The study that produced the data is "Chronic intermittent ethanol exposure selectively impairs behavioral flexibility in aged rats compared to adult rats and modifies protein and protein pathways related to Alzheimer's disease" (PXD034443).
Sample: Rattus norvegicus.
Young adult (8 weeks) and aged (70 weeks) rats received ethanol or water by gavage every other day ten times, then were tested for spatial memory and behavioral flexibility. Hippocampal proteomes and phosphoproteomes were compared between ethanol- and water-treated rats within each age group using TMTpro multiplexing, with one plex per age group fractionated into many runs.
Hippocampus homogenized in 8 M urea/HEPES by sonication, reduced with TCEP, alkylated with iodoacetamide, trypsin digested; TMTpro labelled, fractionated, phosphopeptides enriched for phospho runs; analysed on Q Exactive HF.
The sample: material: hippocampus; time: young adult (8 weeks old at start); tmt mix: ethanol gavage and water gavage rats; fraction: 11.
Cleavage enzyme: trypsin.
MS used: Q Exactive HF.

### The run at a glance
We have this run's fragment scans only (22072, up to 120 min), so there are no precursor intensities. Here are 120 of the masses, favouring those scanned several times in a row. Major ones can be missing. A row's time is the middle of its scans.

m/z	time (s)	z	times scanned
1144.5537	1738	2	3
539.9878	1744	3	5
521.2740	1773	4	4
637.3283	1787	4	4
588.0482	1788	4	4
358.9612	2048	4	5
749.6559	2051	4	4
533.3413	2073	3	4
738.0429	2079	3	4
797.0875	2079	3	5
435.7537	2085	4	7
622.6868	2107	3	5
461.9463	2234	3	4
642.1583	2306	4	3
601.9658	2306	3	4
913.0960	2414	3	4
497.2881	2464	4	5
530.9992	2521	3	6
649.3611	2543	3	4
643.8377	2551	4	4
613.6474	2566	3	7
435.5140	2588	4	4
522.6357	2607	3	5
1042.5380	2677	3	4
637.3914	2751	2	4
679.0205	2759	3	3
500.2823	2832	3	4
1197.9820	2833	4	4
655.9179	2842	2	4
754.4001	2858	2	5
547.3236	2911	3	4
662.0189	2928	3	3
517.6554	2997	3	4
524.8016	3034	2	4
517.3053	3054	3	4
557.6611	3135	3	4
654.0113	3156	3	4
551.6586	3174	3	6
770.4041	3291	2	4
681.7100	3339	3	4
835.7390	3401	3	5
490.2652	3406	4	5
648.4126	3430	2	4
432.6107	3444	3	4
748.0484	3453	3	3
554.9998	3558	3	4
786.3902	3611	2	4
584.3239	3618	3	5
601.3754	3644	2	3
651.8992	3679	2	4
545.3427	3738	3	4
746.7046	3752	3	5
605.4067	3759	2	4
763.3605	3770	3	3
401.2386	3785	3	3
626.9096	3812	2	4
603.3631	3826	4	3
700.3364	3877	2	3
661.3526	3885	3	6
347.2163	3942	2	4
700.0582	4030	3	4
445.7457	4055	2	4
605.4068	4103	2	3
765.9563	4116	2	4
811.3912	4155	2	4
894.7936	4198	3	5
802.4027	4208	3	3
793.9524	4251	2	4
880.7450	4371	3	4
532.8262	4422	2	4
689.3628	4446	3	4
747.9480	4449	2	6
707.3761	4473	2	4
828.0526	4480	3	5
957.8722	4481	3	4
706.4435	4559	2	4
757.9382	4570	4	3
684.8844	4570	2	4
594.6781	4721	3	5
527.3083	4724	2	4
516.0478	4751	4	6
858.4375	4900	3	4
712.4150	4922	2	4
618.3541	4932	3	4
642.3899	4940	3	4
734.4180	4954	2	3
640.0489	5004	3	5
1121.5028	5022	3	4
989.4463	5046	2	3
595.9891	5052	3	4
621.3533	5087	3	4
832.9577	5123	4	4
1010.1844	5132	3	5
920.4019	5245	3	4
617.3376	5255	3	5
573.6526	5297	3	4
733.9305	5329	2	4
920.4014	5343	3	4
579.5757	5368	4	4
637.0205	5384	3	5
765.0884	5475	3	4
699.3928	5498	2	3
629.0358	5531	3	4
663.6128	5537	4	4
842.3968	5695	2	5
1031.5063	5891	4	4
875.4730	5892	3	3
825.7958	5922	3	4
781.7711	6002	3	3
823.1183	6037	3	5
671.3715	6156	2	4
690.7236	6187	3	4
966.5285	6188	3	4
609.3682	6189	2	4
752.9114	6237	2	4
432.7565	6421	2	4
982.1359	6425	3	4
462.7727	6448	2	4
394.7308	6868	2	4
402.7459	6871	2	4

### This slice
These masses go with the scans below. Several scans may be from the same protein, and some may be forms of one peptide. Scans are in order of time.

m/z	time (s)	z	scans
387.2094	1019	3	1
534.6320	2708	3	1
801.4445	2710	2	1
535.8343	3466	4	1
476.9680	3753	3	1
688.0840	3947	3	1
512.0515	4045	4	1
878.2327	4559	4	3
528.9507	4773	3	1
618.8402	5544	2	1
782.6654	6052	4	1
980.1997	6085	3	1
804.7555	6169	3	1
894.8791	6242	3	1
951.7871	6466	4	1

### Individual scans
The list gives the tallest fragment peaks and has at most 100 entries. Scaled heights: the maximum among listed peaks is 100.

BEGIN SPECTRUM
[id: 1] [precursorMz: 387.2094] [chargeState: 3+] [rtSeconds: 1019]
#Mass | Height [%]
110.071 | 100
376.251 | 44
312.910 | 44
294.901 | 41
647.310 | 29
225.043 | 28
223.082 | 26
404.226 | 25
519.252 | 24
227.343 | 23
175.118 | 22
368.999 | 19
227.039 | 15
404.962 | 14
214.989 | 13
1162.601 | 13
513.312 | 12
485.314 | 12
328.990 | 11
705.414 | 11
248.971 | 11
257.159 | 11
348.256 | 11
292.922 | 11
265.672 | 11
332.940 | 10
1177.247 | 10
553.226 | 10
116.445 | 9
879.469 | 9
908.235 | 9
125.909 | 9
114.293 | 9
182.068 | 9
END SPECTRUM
Peptide: (+304.21)-AHQDTQR, 99%
Peak annotations:
ion	m/z
y1	175.118
y3	404.226
y4	519.252
y5	647.310
b1	376.251
b2	513.312
b2++	257.159
a1	348.256
a2	485.314
H immonium	110.071

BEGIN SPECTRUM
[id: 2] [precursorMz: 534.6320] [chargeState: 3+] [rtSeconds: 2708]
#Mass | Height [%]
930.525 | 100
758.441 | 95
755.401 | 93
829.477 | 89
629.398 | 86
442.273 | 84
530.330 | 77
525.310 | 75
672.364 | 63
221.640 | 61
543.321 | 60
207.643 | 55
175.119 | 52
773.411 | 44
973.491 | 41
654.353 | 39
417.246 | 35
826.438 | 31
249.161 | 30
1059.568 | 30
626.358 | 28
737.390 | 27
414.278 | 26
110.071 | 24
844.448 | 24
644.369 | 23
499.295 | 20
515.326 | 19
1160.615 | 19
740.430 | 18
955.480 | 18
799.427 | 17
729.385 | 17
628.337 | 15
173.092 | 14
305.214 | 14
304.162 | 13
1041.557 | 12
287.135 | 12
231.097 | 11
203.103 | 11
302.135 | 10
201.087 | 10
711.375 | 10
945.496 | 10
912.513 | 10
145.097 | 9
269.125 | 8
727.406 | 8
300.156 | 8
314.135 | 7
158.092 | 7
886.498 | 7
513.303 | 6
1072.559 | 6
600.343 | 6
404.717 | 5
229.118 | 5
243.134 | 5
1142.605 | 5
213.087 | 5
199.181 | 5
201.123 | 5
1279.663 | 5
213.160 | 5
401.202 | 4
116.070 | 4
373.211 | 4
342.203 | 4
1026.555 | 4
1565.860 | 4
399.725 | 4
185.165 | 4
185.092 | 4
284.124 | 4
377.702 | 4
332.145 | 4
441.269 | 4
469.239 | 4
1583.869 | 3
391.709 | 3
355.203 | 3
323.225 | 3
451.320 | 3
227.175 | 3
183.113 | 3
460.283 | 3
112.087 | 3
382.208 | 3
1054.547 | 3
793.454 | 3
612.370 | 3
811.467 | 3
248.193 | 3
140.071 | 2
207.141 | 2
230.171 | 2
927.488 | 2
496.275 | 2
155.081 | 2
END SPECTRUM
Peptide: (+304.21)-HTETAEVLLER, 99%
Peak annotations:
ion	m/z
y1	175.119
y2	304.162
y3	417.246
y4	530.330
y5	629.398
y6	758.441
y7	829.477
y8	930.525
y9	1059.568
y10	1160.615
b1	442.273
b1++	221.640
b2	543.321
b3	672.364
b4	773.411
b5	844.448
b6	973.491
b7	1072.559
y1-NH3	158.092
y2-NH3	287.135
y4-NH3	513.303
y5-NH3	612.370
y6-H2O	740.430
y7-H2O	811.467
y8-H2O	912.513
y9-H2O	1041.557
y10-H2O	1142.605
b2-H2O	525.310
b3-H2O	654.353
b4-H2O	755.401
b5-H2O	826.438
b6-H2O	955.480
b7-H2O	1054.547
a1	414.278
a2	515.326
a3	644.369
a6	945.496
int. TA-CO	145.097
int. TA-H2O	155.081
int. TA	173.092
int. VL-CO	185.165
int. LL-CO	199.181
int. AE	201.087
int. EV-CO	201.123
int. TE-CO	203.103
int. TE-H2O	213.087
int. VL	213.160
int. LL	227.175
int. EV	229.118
int. TE	231.097
int. LE	243.134
int. ETA-H2O	284.124
int. AEV	300.156
int. ETA	302.135
int. TET-H2O	314.135
int. TET	332.145
int. EVL	342.203
int. TAEV	401.202
H immonium	110.071
R-NH3 immonium	112.087
intact tag	305.214

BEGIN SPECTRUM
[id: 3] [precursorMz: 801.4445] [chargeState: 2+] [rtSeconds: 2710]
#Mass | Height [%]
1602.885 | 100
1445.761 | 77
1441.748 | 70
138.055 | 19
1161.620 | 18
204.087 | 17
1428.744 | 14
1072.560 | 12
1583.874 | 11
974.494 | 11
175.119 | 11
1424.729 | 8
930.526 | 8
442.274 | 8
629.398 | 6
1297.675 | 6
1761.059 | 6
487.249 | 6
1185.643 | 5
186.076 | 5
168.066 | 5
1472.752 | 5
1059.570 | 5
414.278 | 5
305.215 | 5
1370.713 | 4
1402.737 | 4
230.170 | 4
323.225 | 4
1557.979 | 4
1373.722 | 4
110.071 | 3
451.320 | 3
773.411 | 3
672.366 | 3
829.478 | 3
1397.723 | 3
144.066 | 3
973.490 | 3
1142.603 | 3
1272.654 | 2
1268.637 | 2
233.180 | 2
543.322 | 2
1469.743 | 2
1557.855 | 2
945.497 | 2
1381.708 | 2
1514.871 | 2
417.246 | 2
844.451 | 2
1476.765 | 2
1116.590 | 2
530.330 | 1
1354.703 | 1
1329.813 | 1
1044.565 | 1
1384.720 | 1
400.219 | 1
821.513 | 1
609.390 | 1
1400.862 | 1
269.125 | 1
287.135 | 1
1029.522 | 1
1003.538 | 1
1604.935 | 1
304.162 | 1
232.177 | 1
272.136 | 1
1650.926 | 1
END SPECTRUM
The same neutral mass as scan 2, at another charge and at about the same time. Shared peaks include that scan's y1, y2, y3, y4, y5, y7, y8 and y9.
Peptide: (+304.21)-HTETAEVLLER, 99%
Peak annotations:
ion	m/z
y1	175.119
y2	304.162
y3	417.246
y4	530.330
y5	629.398
y7	829.478
y8	930.526
y9	1059.570
b1	442.274
b2	543.322
b3	672.366
b4	773.411
b5	844.451
b6	973.490
b6++	487.249
b7	1072.560
b8	1185.643
y2-NH3	287.135
y3-NH3	400.219
y10-H2O	1142.603
a1	414.278
a6	945.497
a7	1044.565
H immonium	110.071
intact tag	305.215

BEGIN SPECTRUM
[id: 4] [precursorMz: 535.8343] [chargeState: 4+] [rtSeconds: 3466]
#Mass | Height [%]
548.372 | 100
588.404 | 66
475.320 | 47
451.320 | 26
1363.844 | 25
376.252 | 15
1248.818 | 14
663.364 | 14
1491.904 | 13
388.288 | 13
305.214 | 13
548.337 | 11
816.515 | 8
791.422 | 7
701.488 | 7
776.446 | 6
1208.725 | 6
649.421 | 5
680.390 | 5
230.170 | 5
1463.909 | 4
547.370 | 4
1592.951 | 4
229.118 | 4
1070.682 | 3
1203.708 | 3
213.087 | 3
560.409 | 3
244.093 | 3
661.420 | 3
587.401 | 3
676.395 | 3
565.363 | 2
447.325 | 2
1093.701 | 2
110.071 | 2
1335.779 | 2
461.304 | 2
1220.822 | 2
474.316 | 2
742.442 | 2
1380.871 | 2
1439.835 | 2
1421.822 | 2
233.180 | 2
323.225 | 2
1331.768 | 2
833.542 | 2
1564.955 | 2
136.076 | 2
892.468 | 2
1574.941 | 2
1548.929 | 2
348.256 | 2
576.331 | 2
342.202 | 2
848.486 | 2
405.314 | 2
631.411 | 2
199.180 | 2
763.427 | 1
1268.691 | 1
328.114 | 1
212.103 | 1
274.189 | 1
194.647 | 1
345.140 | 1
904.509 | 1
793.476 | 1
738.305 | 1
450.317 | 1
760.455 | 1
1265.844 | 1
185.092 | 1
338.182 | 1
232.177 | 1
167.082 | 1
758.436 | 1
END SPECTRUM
Peptide: (+304.21)-AVLIDK(+304.21)DQTPK(+304.21), 99%
Peak annotations:
ion	m/z
y1	451.320
y2	548.372
y3	649.421
y7	1439.835
b1	376.252
b2	475.320
b3	588.404
b4	701.488
b5	816.515
b6	1248.818
b7	1363.844
b8	1491.904
b9	1592.951
y3-H2O	631.411
y4-NH3	760.455
y7-H2O	1421.822
b9-H2O	1574.941
a1	348.256
a2	447.325
a3	560.409
a6	1220.822
a8	1463.909
a9	1564.955
int. ID	229.118
int. DQ	244.093
int. LID	342.202
int. DQT	345.140
int. DK(+304.21)	548.337
int. IDK(+304.21)	661.420
int. DK(+304.21)D	663.364
int. K(+304.21)DQ	676.395
int. IDK(+304.21)D	776.446
int. DK(+304.21)DQ	791.422
intact tag	305.214

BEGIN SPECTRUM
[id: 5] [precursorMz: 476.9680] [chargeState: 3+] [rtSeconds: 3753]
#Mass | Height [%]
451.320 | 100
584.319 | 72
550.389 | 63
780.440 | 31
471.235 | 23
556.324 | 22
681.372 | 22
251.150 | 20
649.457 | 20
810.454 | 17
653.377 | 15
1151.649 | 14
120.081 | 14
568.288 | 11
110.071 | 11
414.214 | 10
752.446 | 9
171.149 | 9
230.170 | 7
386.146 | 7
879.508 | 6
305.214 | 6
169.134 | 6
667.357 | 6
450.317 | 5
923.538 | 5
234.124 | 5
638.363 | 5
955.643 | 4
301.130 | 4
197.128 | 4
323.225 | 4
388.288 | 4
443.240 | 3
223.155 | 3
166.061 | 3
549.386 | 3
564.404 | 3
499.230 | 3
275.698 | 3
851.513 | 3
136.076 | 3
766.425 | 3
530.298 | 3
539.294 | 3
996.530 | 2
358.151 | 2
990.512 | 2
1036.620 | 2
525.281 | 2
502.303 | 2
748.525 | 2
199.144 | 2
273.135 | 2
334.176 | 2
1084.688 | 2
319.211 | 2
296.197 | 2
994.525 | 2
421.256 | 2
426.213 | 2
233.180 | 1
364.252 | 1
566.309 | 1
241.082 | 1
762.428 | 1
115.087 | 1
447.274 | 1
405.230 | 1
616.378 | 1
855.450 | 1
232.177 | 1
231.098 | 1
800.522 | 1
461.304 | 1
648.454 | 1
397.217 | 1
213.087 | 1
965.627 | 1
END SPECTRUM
Peptide: LHYGLPVVVK(+304.21), 99%
Peak annotations:
ion	m/z
y1	451.320
y2	550.389
y2++	275.698
y3	649.457
y4	748.525
b2	251.150
b3	414.214
b4	471.235
b5	584.319
b6	681.372
b7	780.440
b8	879.508
b5-H2O	566.309
b7-H2O	762.428
a2	223.155
a4	443.240
a5	556.324
a6	653.377
a7	752.446
a8	851.513
int. PV-CO	169.134
int. VV-CO	171.149
int. PV	197.128
int. VV	199.144
int. HY-CO	273.135
int. PVV	296.197
int. HY	301.130
int. YGL	334.176
int. HYG	358.151
H immonium	110.071
Y immonium	136.076
intact tag	305.214

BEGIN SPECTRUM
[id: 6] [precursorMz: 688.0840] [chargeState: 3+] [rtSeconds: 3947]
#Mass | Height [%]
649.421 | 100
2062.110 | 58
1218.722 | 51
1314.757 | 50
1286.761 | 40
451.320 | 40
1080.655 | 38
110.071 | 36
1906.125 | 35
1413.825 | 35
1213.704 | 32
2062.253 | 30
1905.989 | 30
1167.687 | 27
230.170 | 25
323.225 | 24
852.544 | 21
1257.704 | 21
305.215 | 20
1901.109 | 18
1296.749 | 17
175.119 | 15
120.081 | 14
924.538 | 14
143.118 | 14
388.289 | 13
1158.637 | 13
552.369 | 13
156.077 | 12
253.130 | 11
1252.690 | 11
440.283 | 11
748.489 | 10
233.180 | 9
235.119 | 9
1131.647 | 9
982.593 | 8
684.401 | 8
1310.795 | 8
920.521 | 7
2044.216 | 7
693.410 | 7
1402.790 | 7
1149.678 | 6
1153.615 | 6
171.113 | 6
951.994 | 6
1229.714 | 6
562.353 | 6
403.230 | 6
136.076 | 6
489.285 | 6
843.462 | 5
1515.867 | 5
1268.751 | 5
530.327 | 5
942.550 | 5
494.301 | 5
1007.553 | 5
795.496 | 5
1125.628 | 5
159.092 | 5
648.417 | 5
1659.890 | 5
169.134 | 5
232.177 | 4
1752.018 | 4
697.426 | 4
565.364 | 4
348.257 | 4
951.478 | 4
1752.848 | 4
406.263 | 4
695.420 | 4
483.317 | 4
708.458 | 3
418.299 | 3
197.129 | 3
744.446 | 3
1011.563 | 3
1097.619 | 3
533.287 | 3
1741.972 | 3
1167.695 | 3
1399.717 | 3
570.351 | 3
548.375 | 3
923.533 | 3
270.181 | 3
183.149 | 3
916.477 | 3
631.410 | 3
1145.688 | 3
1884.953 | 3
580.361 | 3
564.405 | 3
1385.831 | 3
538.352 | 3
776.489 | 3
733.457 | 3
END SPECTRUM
Peptide: (+304.21)-K(+304.21)DIDSFVPTK(+304.21), 99%
Peak annotations:
ion	m/z
y1	451.320
y2	552.369
y3	649.421
y4	748.489
y6	982.593
y7	1097.619
b2	852.544
b3++	483.317
b4	1080.655
b5	1167.687
b6	1314.757
b7	1413.825
y3-H2O	631.410
b5-H2O	1149.678
b6-H2O	1296.749
a6	1286.761
a7	1385.831
F immonium	120.081
intact tag	305.215

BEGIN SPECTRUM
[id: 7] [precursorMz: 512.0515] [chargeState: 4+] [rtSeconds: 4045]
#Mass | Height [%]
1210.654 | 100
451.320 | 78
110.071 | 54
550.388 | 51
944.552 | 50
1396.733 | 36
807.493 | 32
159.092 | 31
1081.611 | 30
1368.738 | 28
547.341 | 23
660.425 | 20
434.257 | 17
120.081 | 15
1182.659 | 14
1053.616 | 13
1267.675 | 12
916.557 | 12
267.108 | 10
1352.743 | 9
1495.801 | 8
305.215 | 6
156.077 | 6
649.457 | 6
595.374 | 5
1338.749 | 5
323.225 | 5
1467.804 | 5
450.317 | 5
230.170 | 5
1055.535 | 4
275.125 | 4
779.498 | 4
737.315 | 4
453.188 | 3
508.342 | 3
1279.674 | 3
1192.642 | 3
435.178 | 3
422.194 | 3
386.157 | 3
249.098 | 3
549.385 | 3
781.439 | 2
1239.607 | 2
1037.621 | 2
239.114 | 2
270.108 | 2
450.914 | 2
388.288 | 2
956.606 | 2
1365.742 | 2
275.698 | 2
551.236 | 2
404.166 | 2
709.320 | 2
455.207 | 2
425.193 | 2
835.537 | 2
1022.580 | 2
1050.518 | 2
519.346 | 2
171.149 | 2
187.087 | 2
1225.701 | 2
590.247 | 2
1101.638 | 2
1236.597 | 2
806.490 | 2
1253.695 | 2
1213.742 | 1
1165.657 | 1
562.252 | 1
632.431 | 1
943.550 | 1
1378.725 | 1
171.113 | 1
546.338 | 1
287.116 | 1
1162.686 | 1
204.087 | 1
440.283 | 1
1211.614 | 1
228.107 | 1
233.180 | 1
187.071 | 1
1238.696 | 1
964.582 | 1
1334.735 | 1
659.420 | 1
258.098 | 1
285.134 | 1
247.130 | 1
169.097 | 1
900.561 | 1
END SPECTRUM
Peptide: (+304.21)-ELLFHHEWVVK(+304.21), 99%
Peak annotations:
ion	m/z
y1	451.320
y2	550.388
y2++	275.698
y3	649.457
y4	835.537
y5	964.582
y6	1101.638
y7	1238.696
b1	434.257
b2	547.341
b3	660.425
b4	807.493
b5	944.552
b6	1081.611
b7	1210.654
b8	1396.733
b9	1495.801
y8-NH3	1368.738
b7-H2O	1192.642
b8-H2O	1378.725
a2	519.346
a3	632.431
a4	779.498
a5	916.557
a6	1053.616
a7	1182.659
a9	1467.804
int. HE-CO	239.114
int. HH-CO	247.130
int. HE-H2O	249.098
int. HE	267.108
int. HH	275.125
int. FH	285.134
int. HHE-H2O	386.157
int. HHE	404.166
int. FHH	422.194
int. HEW-H2O	435.178
int. HEW	453.188
int. FHHE	551.236
int. HHEW	590.247
H immonium	110.071
F immonium	120.081
W immonium	159.092
intact tag	305.215

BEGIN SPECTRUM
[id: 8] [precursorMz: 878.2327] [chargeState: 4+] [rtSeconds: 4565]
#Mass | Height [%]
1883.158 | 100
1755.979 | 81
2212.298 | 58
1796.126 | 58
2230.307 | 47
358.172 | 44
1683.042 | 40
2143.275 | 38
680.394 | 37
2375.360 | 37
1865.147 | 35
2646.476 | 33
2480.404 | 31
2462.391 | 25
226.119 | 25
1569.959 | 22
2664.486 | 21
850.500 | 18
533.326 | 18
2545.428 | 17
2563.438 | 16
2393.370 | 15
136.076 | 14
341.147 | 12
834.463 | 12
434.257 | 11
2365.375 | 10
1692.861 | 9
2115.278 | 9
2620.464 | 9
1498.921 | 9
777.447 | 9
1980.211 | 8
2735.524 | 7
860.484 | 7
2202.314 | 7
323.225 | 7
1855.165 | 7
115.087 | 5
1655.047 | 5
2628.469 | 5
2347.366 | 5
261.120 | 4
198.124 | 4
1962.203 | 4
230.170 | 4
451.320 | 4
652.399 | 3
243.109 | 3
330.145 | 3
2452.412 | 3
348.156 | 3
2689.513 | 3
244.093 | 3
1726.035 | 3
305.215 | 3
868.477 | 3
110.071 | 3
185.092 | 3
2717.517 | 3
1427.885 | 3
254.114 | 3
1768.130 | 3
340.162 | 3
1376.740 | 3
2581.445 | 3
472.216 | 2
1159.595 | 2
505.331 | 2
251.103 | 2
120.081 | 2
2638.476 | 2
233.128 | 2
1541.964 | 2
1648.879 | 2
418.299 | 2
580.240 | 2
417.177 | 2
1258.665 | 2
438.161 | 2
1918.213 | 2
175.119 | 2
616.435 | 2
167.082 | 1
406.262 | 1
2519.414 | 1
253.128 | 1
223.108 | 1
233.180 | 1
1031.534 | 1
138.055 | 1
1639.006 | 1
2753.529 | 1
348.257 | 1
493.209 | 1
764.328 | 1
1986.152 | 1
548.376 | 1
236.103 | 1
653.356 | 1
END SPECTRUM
Peptide: no confident match

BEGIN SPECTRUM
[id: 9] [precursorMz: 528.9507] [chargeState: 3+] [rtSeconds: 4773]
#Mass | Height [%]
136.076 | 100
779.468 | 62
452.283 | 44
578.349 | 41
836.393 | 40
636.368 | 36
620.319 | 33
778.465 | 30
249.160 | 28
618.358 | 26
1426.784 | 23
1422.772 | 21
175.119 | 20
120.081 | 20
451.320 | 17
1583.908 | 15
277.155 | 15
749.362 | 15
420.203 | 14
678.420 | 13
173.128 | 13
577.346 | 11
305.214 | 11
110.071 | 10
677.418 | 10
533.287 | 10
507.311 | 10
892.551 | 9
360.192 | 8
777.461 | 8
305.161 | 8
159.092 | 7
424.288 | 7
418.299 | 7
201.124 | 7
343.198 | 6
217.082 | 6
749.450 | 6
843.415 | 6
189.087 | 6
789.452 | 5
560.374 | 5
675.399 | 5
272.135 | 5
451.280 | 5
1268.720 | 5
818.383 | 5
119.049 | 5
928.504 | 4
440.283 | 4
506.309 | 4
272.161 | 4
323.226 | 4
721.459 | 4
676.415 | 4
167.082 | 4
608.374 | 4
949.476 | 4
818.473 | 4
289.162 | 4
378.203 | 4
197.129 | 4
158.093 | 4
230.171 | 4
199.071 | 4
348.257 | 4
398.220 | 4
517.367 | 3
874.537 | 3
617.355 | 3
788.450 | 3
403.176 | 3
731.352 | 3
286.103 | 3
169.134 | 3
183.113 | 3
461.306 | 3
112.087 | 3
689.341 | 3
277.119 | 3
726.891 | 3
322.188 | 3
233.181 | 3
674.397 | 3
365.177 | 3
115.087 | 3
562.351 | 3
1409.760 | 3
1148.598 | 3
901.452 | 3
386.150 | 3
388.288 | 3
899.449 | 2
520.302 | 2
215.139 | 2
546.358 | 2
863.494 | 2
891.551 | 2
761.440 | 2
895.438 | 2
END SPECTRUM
Peptide: (+304.21)-FPSISESLMNR, 99%
Peak annotations:
ion	m/z
y1	175.119
y2	289.162
y3	420.203
y4	533.287
y5	620.319
y6	749.362
y7	836.393
y8	949.476
b1	452.283
b3	636.368
b4	749.450
y1-NH3	158.093
y2-NH3	272.135
y3-NH3	403.176
y6-H2O	731.352
y7-H2O	818.383
b3-H2O	618.358
b5-H2O	818.473
a1	424.288
a3	608.374
a4	721.459
R-NH3 immonium	112.087
F immonium	120.081
intact tag	305.214

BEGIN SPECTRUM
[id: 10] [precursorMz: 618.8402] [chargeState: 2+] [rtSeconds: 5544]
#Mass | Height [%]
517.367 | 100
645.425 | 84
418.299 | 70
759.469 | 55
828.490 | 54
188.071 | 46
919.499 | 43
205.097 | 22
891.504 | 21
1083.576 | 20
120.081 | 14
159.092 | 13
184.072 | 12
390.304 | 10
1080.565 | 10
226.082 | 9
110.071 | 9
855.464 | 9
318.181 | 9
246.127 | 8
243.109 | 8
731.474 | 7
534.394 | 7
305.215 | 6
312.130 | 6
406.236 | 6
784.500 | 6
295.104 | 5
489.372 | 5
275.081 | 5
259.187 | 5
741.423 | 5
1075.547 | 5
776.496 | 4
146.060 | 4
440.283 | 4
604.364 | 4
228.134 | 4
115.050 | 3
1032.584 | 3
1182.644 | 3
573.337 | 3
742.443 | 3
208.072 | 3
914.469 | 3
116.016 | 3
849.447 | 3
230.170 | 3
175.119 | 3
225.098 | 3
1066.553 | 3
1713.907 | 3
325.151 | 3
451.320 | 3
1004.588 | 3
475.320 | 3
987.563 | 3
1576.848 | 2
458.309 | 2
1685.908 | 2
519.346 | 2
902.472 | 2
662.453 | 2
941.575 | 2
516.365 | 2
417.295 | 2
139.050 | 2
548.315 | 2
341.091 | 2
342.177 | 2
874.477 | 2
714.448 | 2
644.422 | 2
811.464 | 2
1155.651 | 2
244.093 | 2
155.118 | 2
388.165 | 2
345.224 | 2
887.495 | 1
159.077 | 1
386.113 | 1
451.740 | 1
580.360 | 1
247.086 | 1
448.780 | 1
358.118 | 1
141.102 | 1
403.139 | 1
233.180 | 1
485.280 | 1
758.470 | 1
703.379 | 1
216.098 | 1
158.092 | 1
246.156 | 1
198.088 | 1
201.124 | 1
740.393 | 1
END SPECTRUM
Peptide: (+304.21)-LVQNC(+57.02)LW, 98%
Peak annotations:
ion	m/z
y1	205.097
y2	318.181
b1	418.299
b2	517.367
b3	645.425
b4	759.469
b5	919.499
b6	1032.584
b4-NH3	742.443
b5-NH3	902.472
a1	390.304
a2	489.372
a4	731.474
a5	891.504
a6	1004.588
int. VQ	228.134
int. QN	243.109
int. NC(+57.02)-CO	247.086
int. NC(+57.02)	275.081
int. VQN	342.177
int. NC(+57.02)L	388.165
int. QNC(+57.02)	403.139
W immonium	159.092
intact tag	305.215

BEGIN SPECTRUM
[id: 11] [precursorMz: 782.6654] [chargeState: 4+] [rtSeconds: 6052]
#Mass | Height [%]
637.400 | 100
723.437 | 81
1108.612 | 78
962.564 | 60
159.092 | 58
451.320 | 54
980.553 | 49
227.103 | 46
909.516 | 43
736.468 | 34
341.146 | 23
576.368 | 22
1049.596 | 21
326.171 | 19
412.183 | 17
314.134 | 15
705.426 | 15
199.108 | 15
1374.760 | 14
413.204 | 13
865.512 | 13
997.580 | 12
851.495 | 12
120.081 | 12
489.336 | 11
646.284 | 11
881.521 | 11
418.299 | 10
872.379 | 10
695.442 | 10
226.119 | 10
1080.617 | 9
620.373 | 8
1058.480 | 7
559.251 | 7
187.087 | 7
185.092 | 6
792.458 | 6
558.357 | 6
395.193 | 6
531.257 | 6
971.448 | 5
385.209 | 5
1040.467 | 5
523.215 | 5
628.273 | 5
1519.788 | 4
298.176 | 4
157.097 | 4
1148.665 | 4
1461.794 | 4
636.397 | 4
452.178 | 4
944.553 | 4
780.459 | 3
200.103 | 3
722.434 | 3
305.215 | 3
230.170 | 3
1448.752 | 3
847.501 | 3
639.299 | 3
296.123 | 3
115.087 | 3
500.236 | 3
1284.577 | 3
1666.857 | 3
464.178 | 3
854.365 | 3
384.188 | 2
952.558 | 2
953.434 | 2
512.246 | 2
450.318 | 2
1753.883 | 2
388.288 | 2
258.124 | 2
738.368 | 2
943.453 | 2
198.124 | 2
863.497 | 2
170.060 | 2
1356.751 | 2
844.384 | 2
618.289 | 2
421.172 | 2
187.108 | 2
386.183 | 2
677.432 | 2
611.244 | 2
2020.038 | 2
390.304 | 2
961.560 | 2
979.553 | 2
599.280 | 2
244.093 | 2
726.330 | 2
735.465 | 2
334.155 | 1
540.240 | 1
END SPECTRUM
Peptide: (+304.21)-LASFWAQPQDAFSPEVSPEVWK(+304.21), 99%
Peak annotations:
ion	m/z
y1	451.320
y2	637.400
y3	736.468
y4	865.512
y5	962.564
y6	1049.596
y7	1148.665
y9	1374.760
y10	1461.794
y15	2020.038
b1	418.299
b2	489.336
b3	576.368
b4	723.437
b5	909.516
b6	980.553
b7	1108.612
b10	1448.752
b11	1519.788
b12	1666.857
b13	1753.883
y2-NH3	620.373
y4-H2O	847.501
y5-H2O	944.553
y9-H2O	1356.751
b3-H2O	558.357
b4-H2O	705.426
a1	390.304
a4	695.442
a5	881.521
a6	952.558
a7	1080.617
int. SP-CO	157.097
int. SP	185.092
int. VS	187.108
int. QP-CO	198.124
int. PE-CO	199.108
int. AQ	200.103
int. QP	226.119
int. PE	227.103
int. QD	244.093
int. WA	258.124
int. SPE-H2O	296.123
int. SPE	314.134
int. PEV	326.171
int. FW	334.155
int. PQD	341.146
int. WAQ	386.183
int. PQDA	412.183
int. SPEV	413.204
int. DAFS	421.172
int. PQDAF	559.251
int. PEVSPE	639.299
int. PQDAFS	646.284
F immonium	120.081
W immonium	159.092
intact tag	305.215

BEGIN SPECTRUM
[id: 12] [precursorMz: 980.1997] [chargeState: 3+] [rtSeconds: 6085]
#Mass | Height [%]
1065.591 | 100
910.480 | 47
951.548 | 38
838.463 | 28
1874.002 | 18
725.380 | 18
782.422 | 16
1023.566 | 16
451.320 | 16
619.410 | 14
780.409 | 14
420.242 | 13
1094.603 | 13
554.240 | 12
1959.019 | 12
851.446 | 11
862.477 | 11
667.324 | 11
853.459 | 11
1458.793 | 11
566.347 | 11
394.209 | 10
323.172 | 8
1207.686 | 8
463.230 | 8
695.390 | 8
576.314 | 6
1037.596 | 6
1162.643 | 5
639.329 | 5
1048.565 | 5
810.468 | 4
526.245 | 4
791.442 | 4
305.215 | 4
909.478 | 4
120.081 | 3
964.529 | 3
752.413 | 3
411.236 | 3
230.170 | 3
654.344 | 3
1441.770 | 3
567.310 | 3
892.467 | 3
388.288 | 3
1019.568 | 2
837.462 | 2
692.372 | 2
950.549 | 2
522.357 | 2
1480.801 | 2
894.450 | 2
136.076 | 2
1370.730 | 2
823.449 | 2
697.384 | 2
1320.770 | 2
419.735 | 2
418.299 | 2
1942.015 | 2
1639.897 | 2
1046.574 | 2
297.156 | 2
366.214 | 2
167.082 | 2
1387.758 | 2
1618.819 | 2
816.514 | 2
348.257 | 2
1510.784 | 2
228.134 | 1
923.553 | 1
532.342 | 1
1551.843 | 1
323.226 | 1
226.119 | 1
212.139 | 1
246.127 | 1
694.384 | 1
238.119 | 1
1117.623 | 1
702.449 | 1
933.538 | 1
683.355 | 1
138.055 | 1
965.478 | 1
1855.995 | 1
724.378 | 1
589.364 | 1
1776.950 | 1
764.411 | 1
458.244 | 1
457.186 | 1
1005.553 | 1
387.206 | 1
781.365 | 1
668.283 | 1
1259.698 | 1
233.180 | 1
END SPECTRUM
Peptide: (+304.21)-N(+0.98)FSAIINPPQAC(+57.02)ILAIGASEDK(+304.21), 99%
Peak annotations:
ion	m/z
y1	451.320
y2	566.347
y3	695.390
y4	782.422
y5	853.459
y6	910.480
y7	1023.566
y8	1094.603
y9	1207.686
y10	1320.770
y11	1480.801
y12	1551.843
y14	1776.950
y15	1874.002
b1	420.242
b2	567.310
b3	654.344
b4	725.380
b5	838.463
b6	951.548
b7	1065.591
b8	1162.643
b9	1259.698
b10	1387.758
b11	1458.793
b12	1618.819
y4-H2O	764.411
y6-H2O	892.467
y7-H2O	1005.553
y15-H2O	1855.995
b6-H2O	933.538
b7-NH3	1048.565
b10-NH3	1370.730
b11-NH3	1441.770
a4	697.384
a5	810.468
a6	923.553
a7	1037.596
int. PQ	226.119
int. IN	228.134
int. PQA	297.156
int. PPQ	323.172
int. C(+57.02)IL	387.206
int. PPQA	394.209
int. PQAC(+57.02)	457.186
int. AC(+57.02)IL	458.244
int. PPQAC(+57.02)	554.240
int. PPQAC(+57.02)I	667.324
int. PQAC(+57.02)IL	683.355
F immonium	120.081
intact tag	305.215

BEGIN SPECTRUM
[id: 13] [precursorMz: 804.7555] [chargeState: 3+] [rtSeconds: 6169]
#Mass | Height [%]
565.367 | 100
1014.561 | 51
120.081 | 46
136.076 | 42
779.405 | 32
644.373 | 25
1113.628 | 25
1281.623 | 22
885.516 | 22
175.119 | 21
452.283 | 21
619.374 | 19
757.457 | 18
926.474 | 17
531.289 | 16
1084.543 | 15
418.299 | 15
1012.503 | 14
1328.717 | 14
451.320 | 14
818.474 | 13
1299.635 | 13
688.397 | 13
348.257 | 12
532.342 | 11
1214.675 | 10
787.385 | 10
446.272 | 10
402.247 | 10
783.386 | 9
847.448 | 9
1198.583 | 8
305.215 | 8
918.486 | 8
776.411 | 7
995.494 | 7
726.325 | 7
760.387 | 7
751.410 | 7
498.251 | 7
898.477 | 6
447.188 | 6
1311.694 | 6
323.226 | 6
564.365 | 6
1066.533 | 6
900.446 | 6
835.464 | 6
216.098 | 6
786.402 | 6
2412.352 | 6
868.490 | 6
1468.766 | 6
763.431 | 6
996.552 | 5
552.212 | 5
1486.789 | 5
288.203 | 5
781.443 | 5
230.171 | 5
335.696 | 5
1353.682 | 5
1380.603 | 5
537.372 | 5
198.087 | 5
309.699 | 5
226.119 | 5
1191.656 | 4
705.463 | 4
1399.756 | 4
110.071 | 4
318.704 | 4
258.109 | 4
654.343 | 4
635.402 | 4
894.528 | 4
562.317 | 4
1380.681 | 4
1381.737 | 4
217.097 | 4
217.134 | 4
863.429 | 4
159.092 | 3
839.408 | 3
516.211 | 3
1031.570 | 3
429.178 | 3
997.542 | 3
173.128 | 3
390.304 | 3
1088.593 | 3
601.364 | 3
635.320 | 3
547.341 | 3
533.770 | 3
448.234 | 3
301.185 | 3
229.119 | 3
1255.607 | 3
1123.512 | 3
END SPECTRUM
Peptide: (+304.21)-INSC(+57.02)FSANTVEQILENLR, 99%
Peak annotations:
ion	m/z
y1	175.119
y2	288.203
y3	402.247
y4	531.289
y5	644.373
y6	757.457
y7	885.516
y8	1014.561
y9	1113.628
y10	1214.675
y11	1328.717
y12	1399.756
y13	1486.789
b1	418.299
b2	532.342
b3	619.374
b4	779.405
b5	926.474
b7	1084.543
b8	1198.583
b9	1299.635
y7-NH3	868.490
y8-H2O	996.552
y8-NH3	997.542
y11-NH3	1311.694
y12-H2O	1381.737
y13-H2O	1468.766
b3-H2O	601.364
b6-H2O	995.494
b7-H2O	1066.533
b9-H2O	1281.623
b10-H2O	1380.681
a1	390.304
a4	751.410
a5	898.477
int. NT-H2O	198.087
int. NT	216.098
int. VE	229.119
int. EQ	258.109
F immonium	120.081
intact tag	305.215

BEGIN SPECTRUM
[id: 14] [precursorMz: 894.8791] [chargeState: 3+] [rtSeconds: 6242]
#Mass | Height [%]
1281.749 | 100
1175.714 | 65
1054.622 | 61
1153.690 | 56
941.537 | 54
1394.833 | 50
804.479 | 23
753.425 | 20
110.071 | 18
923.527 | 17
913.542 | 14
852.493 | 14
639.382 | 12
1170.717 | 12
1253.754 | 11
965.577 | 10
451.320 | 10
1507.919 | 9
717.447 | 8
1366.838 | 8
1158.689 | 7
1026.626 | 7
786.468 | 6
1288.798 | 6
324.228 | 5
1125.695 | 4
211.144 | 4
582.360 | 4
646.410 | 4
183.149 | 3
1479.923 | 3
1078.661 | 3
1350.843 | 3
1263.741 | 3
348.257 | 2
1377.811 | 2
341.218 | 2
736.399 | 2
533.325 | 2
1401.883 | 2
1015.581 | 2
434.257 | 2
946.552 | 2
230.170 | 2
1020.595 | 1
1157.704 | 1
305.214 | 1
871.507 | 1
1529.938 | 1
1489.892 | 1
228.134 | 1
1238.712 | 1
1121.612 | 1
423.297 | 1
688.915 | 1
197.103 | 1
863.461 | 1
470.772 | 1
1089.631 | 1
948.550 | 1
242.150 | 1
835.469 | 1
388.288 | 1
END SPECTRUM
Peptide: (+304.21)-EVLASHLVQLIPILVNGMK(+304.21), 99%
Peak annotations:
ion	m/z
y1	451.320
y2	582.360
y3	639.382
y4	753.425
y5	852.493
y6	965.577
y7	1078.661
y8	1175.714
y9	1288.798
y10	1401.883
y11	1529.938
b1	434.257
b2	533.325
b3	646.410
b4	717.447
b5	804.479
b6	941.537
b7	1054.622
b8	1153.690
b9	1281.749
b10	1394.833
b11	1507.919
y4-NH3	736.399
y5-NH3	835.469
y6-NH3	948.550
y8-NH3	1158.689
b5-H2O	786.468
b6-H2O	923.527
b9-H2O	1263.741
b10-NH3	1377.811
b10-H2O++	688.915
a6	913.542
a7	1026.626
a8	1125.695
a9	1253.754
a10	1366.838
a11	1479.923
int. IP-CO	183.149
int. IP	211.144
int. VQ	228.134
int. QL	242.150
int. LIP	324.228
int. LVQ	341.218
int. PILV	423.297
H immonium	110.071
intact tag	305.214

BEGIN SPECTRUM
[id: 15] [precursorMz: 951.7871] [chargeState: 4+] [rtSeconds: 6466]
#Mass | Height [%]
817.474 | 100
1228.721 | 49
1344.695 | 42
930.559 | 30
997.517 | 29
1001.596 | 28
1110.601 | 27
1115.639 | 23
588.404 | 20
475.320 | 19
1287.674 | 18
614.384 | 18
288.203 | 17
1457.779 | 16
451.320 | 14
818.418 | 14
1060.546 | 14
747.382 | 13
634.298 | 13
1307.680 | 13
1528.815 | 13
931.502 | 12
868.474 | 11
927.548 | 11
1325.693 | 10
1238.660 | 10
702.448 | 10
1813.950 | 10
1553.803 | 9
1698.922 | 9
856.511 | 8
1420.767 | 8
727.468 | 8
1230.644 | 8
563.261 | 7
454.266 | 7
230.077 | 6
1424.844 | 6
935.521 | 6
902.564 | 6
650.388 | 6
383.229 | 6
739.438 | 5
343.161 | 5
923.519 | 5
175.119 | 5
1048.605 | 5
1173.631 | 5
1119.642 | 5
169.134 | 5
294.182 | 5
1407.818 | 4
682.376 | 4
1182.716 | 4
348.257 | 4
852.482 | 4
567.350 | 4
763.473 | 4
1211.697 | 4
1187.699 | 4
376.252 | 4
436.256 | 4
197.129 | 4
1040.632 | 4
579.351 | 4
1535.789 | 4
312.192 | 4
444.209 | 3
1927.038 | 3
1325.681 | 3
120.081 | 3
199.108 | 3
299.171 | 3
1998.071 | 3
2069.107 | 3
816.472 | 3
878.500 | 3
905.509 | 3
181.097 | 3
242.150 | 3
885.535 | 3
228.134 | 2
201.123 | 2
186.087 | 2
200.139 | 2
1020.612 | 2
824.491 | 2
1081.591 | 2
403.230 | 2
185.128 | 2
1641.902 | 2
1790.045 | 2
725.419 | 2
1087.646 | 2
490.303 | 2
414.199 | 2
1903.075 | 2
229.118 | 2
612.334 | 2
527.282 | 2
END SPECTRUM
Peptide: (+304.21)-AVINDIANLPVPTIAAIDGLALGGGLELALAC(+57.02)DIR, 99%
Peak annotations:
ion	m/z
y1	175.119
y2	288.203
y3	403.230
y4	563.261
y5	634.298
y6	747.382
y7	818.418
y8	931.502
y9	1060.546
y10	1173.631
y11	1230.644
y12	1287.674
y13	1344.695
y14	1457.779
y15	1528.815
y16	1641.902
y17	1698.922
y18	1813.950
y19	1927.038
y20	1998.071
y21	2069.107
b1	376.252
b2	475.320
b3	588.404
b4	702.448
b5	817.474
b6	930.559
b7	1001.596
b8	1115.639
b9	1228.721
b11	1424.844
b9-NH3	1211.697
b11-NH3	1407.818
b15-NH3	1790.045
a1	348.257
a6	902.564
a8	1087.646
int. PV-CO	169.134
int. PT-H2O	181.097
int. IA	185.128
int. AN	186.087
int. PV	197.129
int. PT	199.108
int. IN-CO	200.139
int. DI-CO	201.123
int. IN	228.134
int. DI	229.118
int. ND	230.077
int. GLA	242.150
int. PVP	294.182
int. IAN	299.171
int. PTI	312.192
int. IND	343.161
int. PTIA	383.229
int. NDIA	414.199
int. PTIAA	454.266
int. PTIAAI	567.350
int. PVPTIA	579.351

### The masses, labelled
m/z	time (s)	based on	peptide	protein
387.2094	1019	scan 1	(+304.21)-AHQDTQR	Ctnnb1
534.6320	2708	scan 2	(+304.21)-HTETAEVLLER	Hibch
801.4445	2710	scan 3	(+304.21)-HTETAEVLLER	Hibch
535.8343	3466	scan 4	(+304.21)-AVLIDK(+304.21)DQTPK(+304.21)	Hibch
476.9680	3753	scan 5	LHYGLPVVVK(+304.21)	Ctnnb1
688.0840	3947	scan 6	(+304.21)-K(+304.21)DIDSFVPTK(+304.21)	Dlat
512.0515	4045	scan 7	(+304.21)-ELLFHHEWVVK(+304.21)	a variant or close relative of Tnpo2
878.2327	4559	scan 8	no label	-
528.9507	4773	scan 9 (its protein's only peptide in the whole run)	(+304.21)-FPSISESLMNR	Arhgef11 (rests on one peptide)
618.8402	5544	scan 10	(+304.21)-LVQNC(+57.02)LW	Ctnnb1 (or a close relative)
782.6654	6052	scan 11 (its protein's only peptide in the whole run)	(+304.21)-LASFWAQPQDAFSPEVSPEVWK(+304.21)	Agk (rests on one peptide)
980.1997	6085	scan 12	(+304.21)-N(+0.98)FSAIINPPQAC(+57.02)ILAIGASEDK(+304.21)	Dlat
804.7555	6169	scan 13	(+304.21)-INSC(+57.02)FSANTVEQILENLR	Hibch
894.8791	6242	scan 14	(+304.21)-EVLASHLVQLIPILVNGMK(+304.21)	Tnpo2
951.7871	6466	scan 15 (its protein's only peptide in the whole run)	(+304.21)-AVINDIANLPVPTIAAIDGLALGGGLELALAC(+57.02)DIR	Auh (rests on one peptide)

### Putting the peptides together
- Scans 1, 5 and 10: 3 peptides of Catenin beta-1 (Ctnnb1, Q9WU82). These scans cover residues 377-383, 487-496 and 543-549 of its 781 residues. 1 of the peptides could also come from a close relative.
- Scans 2, 3, 4 and 13: 3 peptides of 3-hydroxyisobutyryl-CoA hydrolase, mitochondrial (Hibch, Q5XIE6). These scans cover residues 31-41, 267-284 and 347-357 of its 385 residues.
- Scans 6 and 12: 2 peptides of Dihydrolipoyllysine-residue acetyltransferase component of pyruvate dehydrogenase complex, mitochondrial (Dlat, P08461). These scans cover residues 373-382 and 560-581 of its 632 residues.
- Scans 7 and 14: 2 peptides of Transportin 2 (Tnpo2, D3ZER6) or of its close relatives.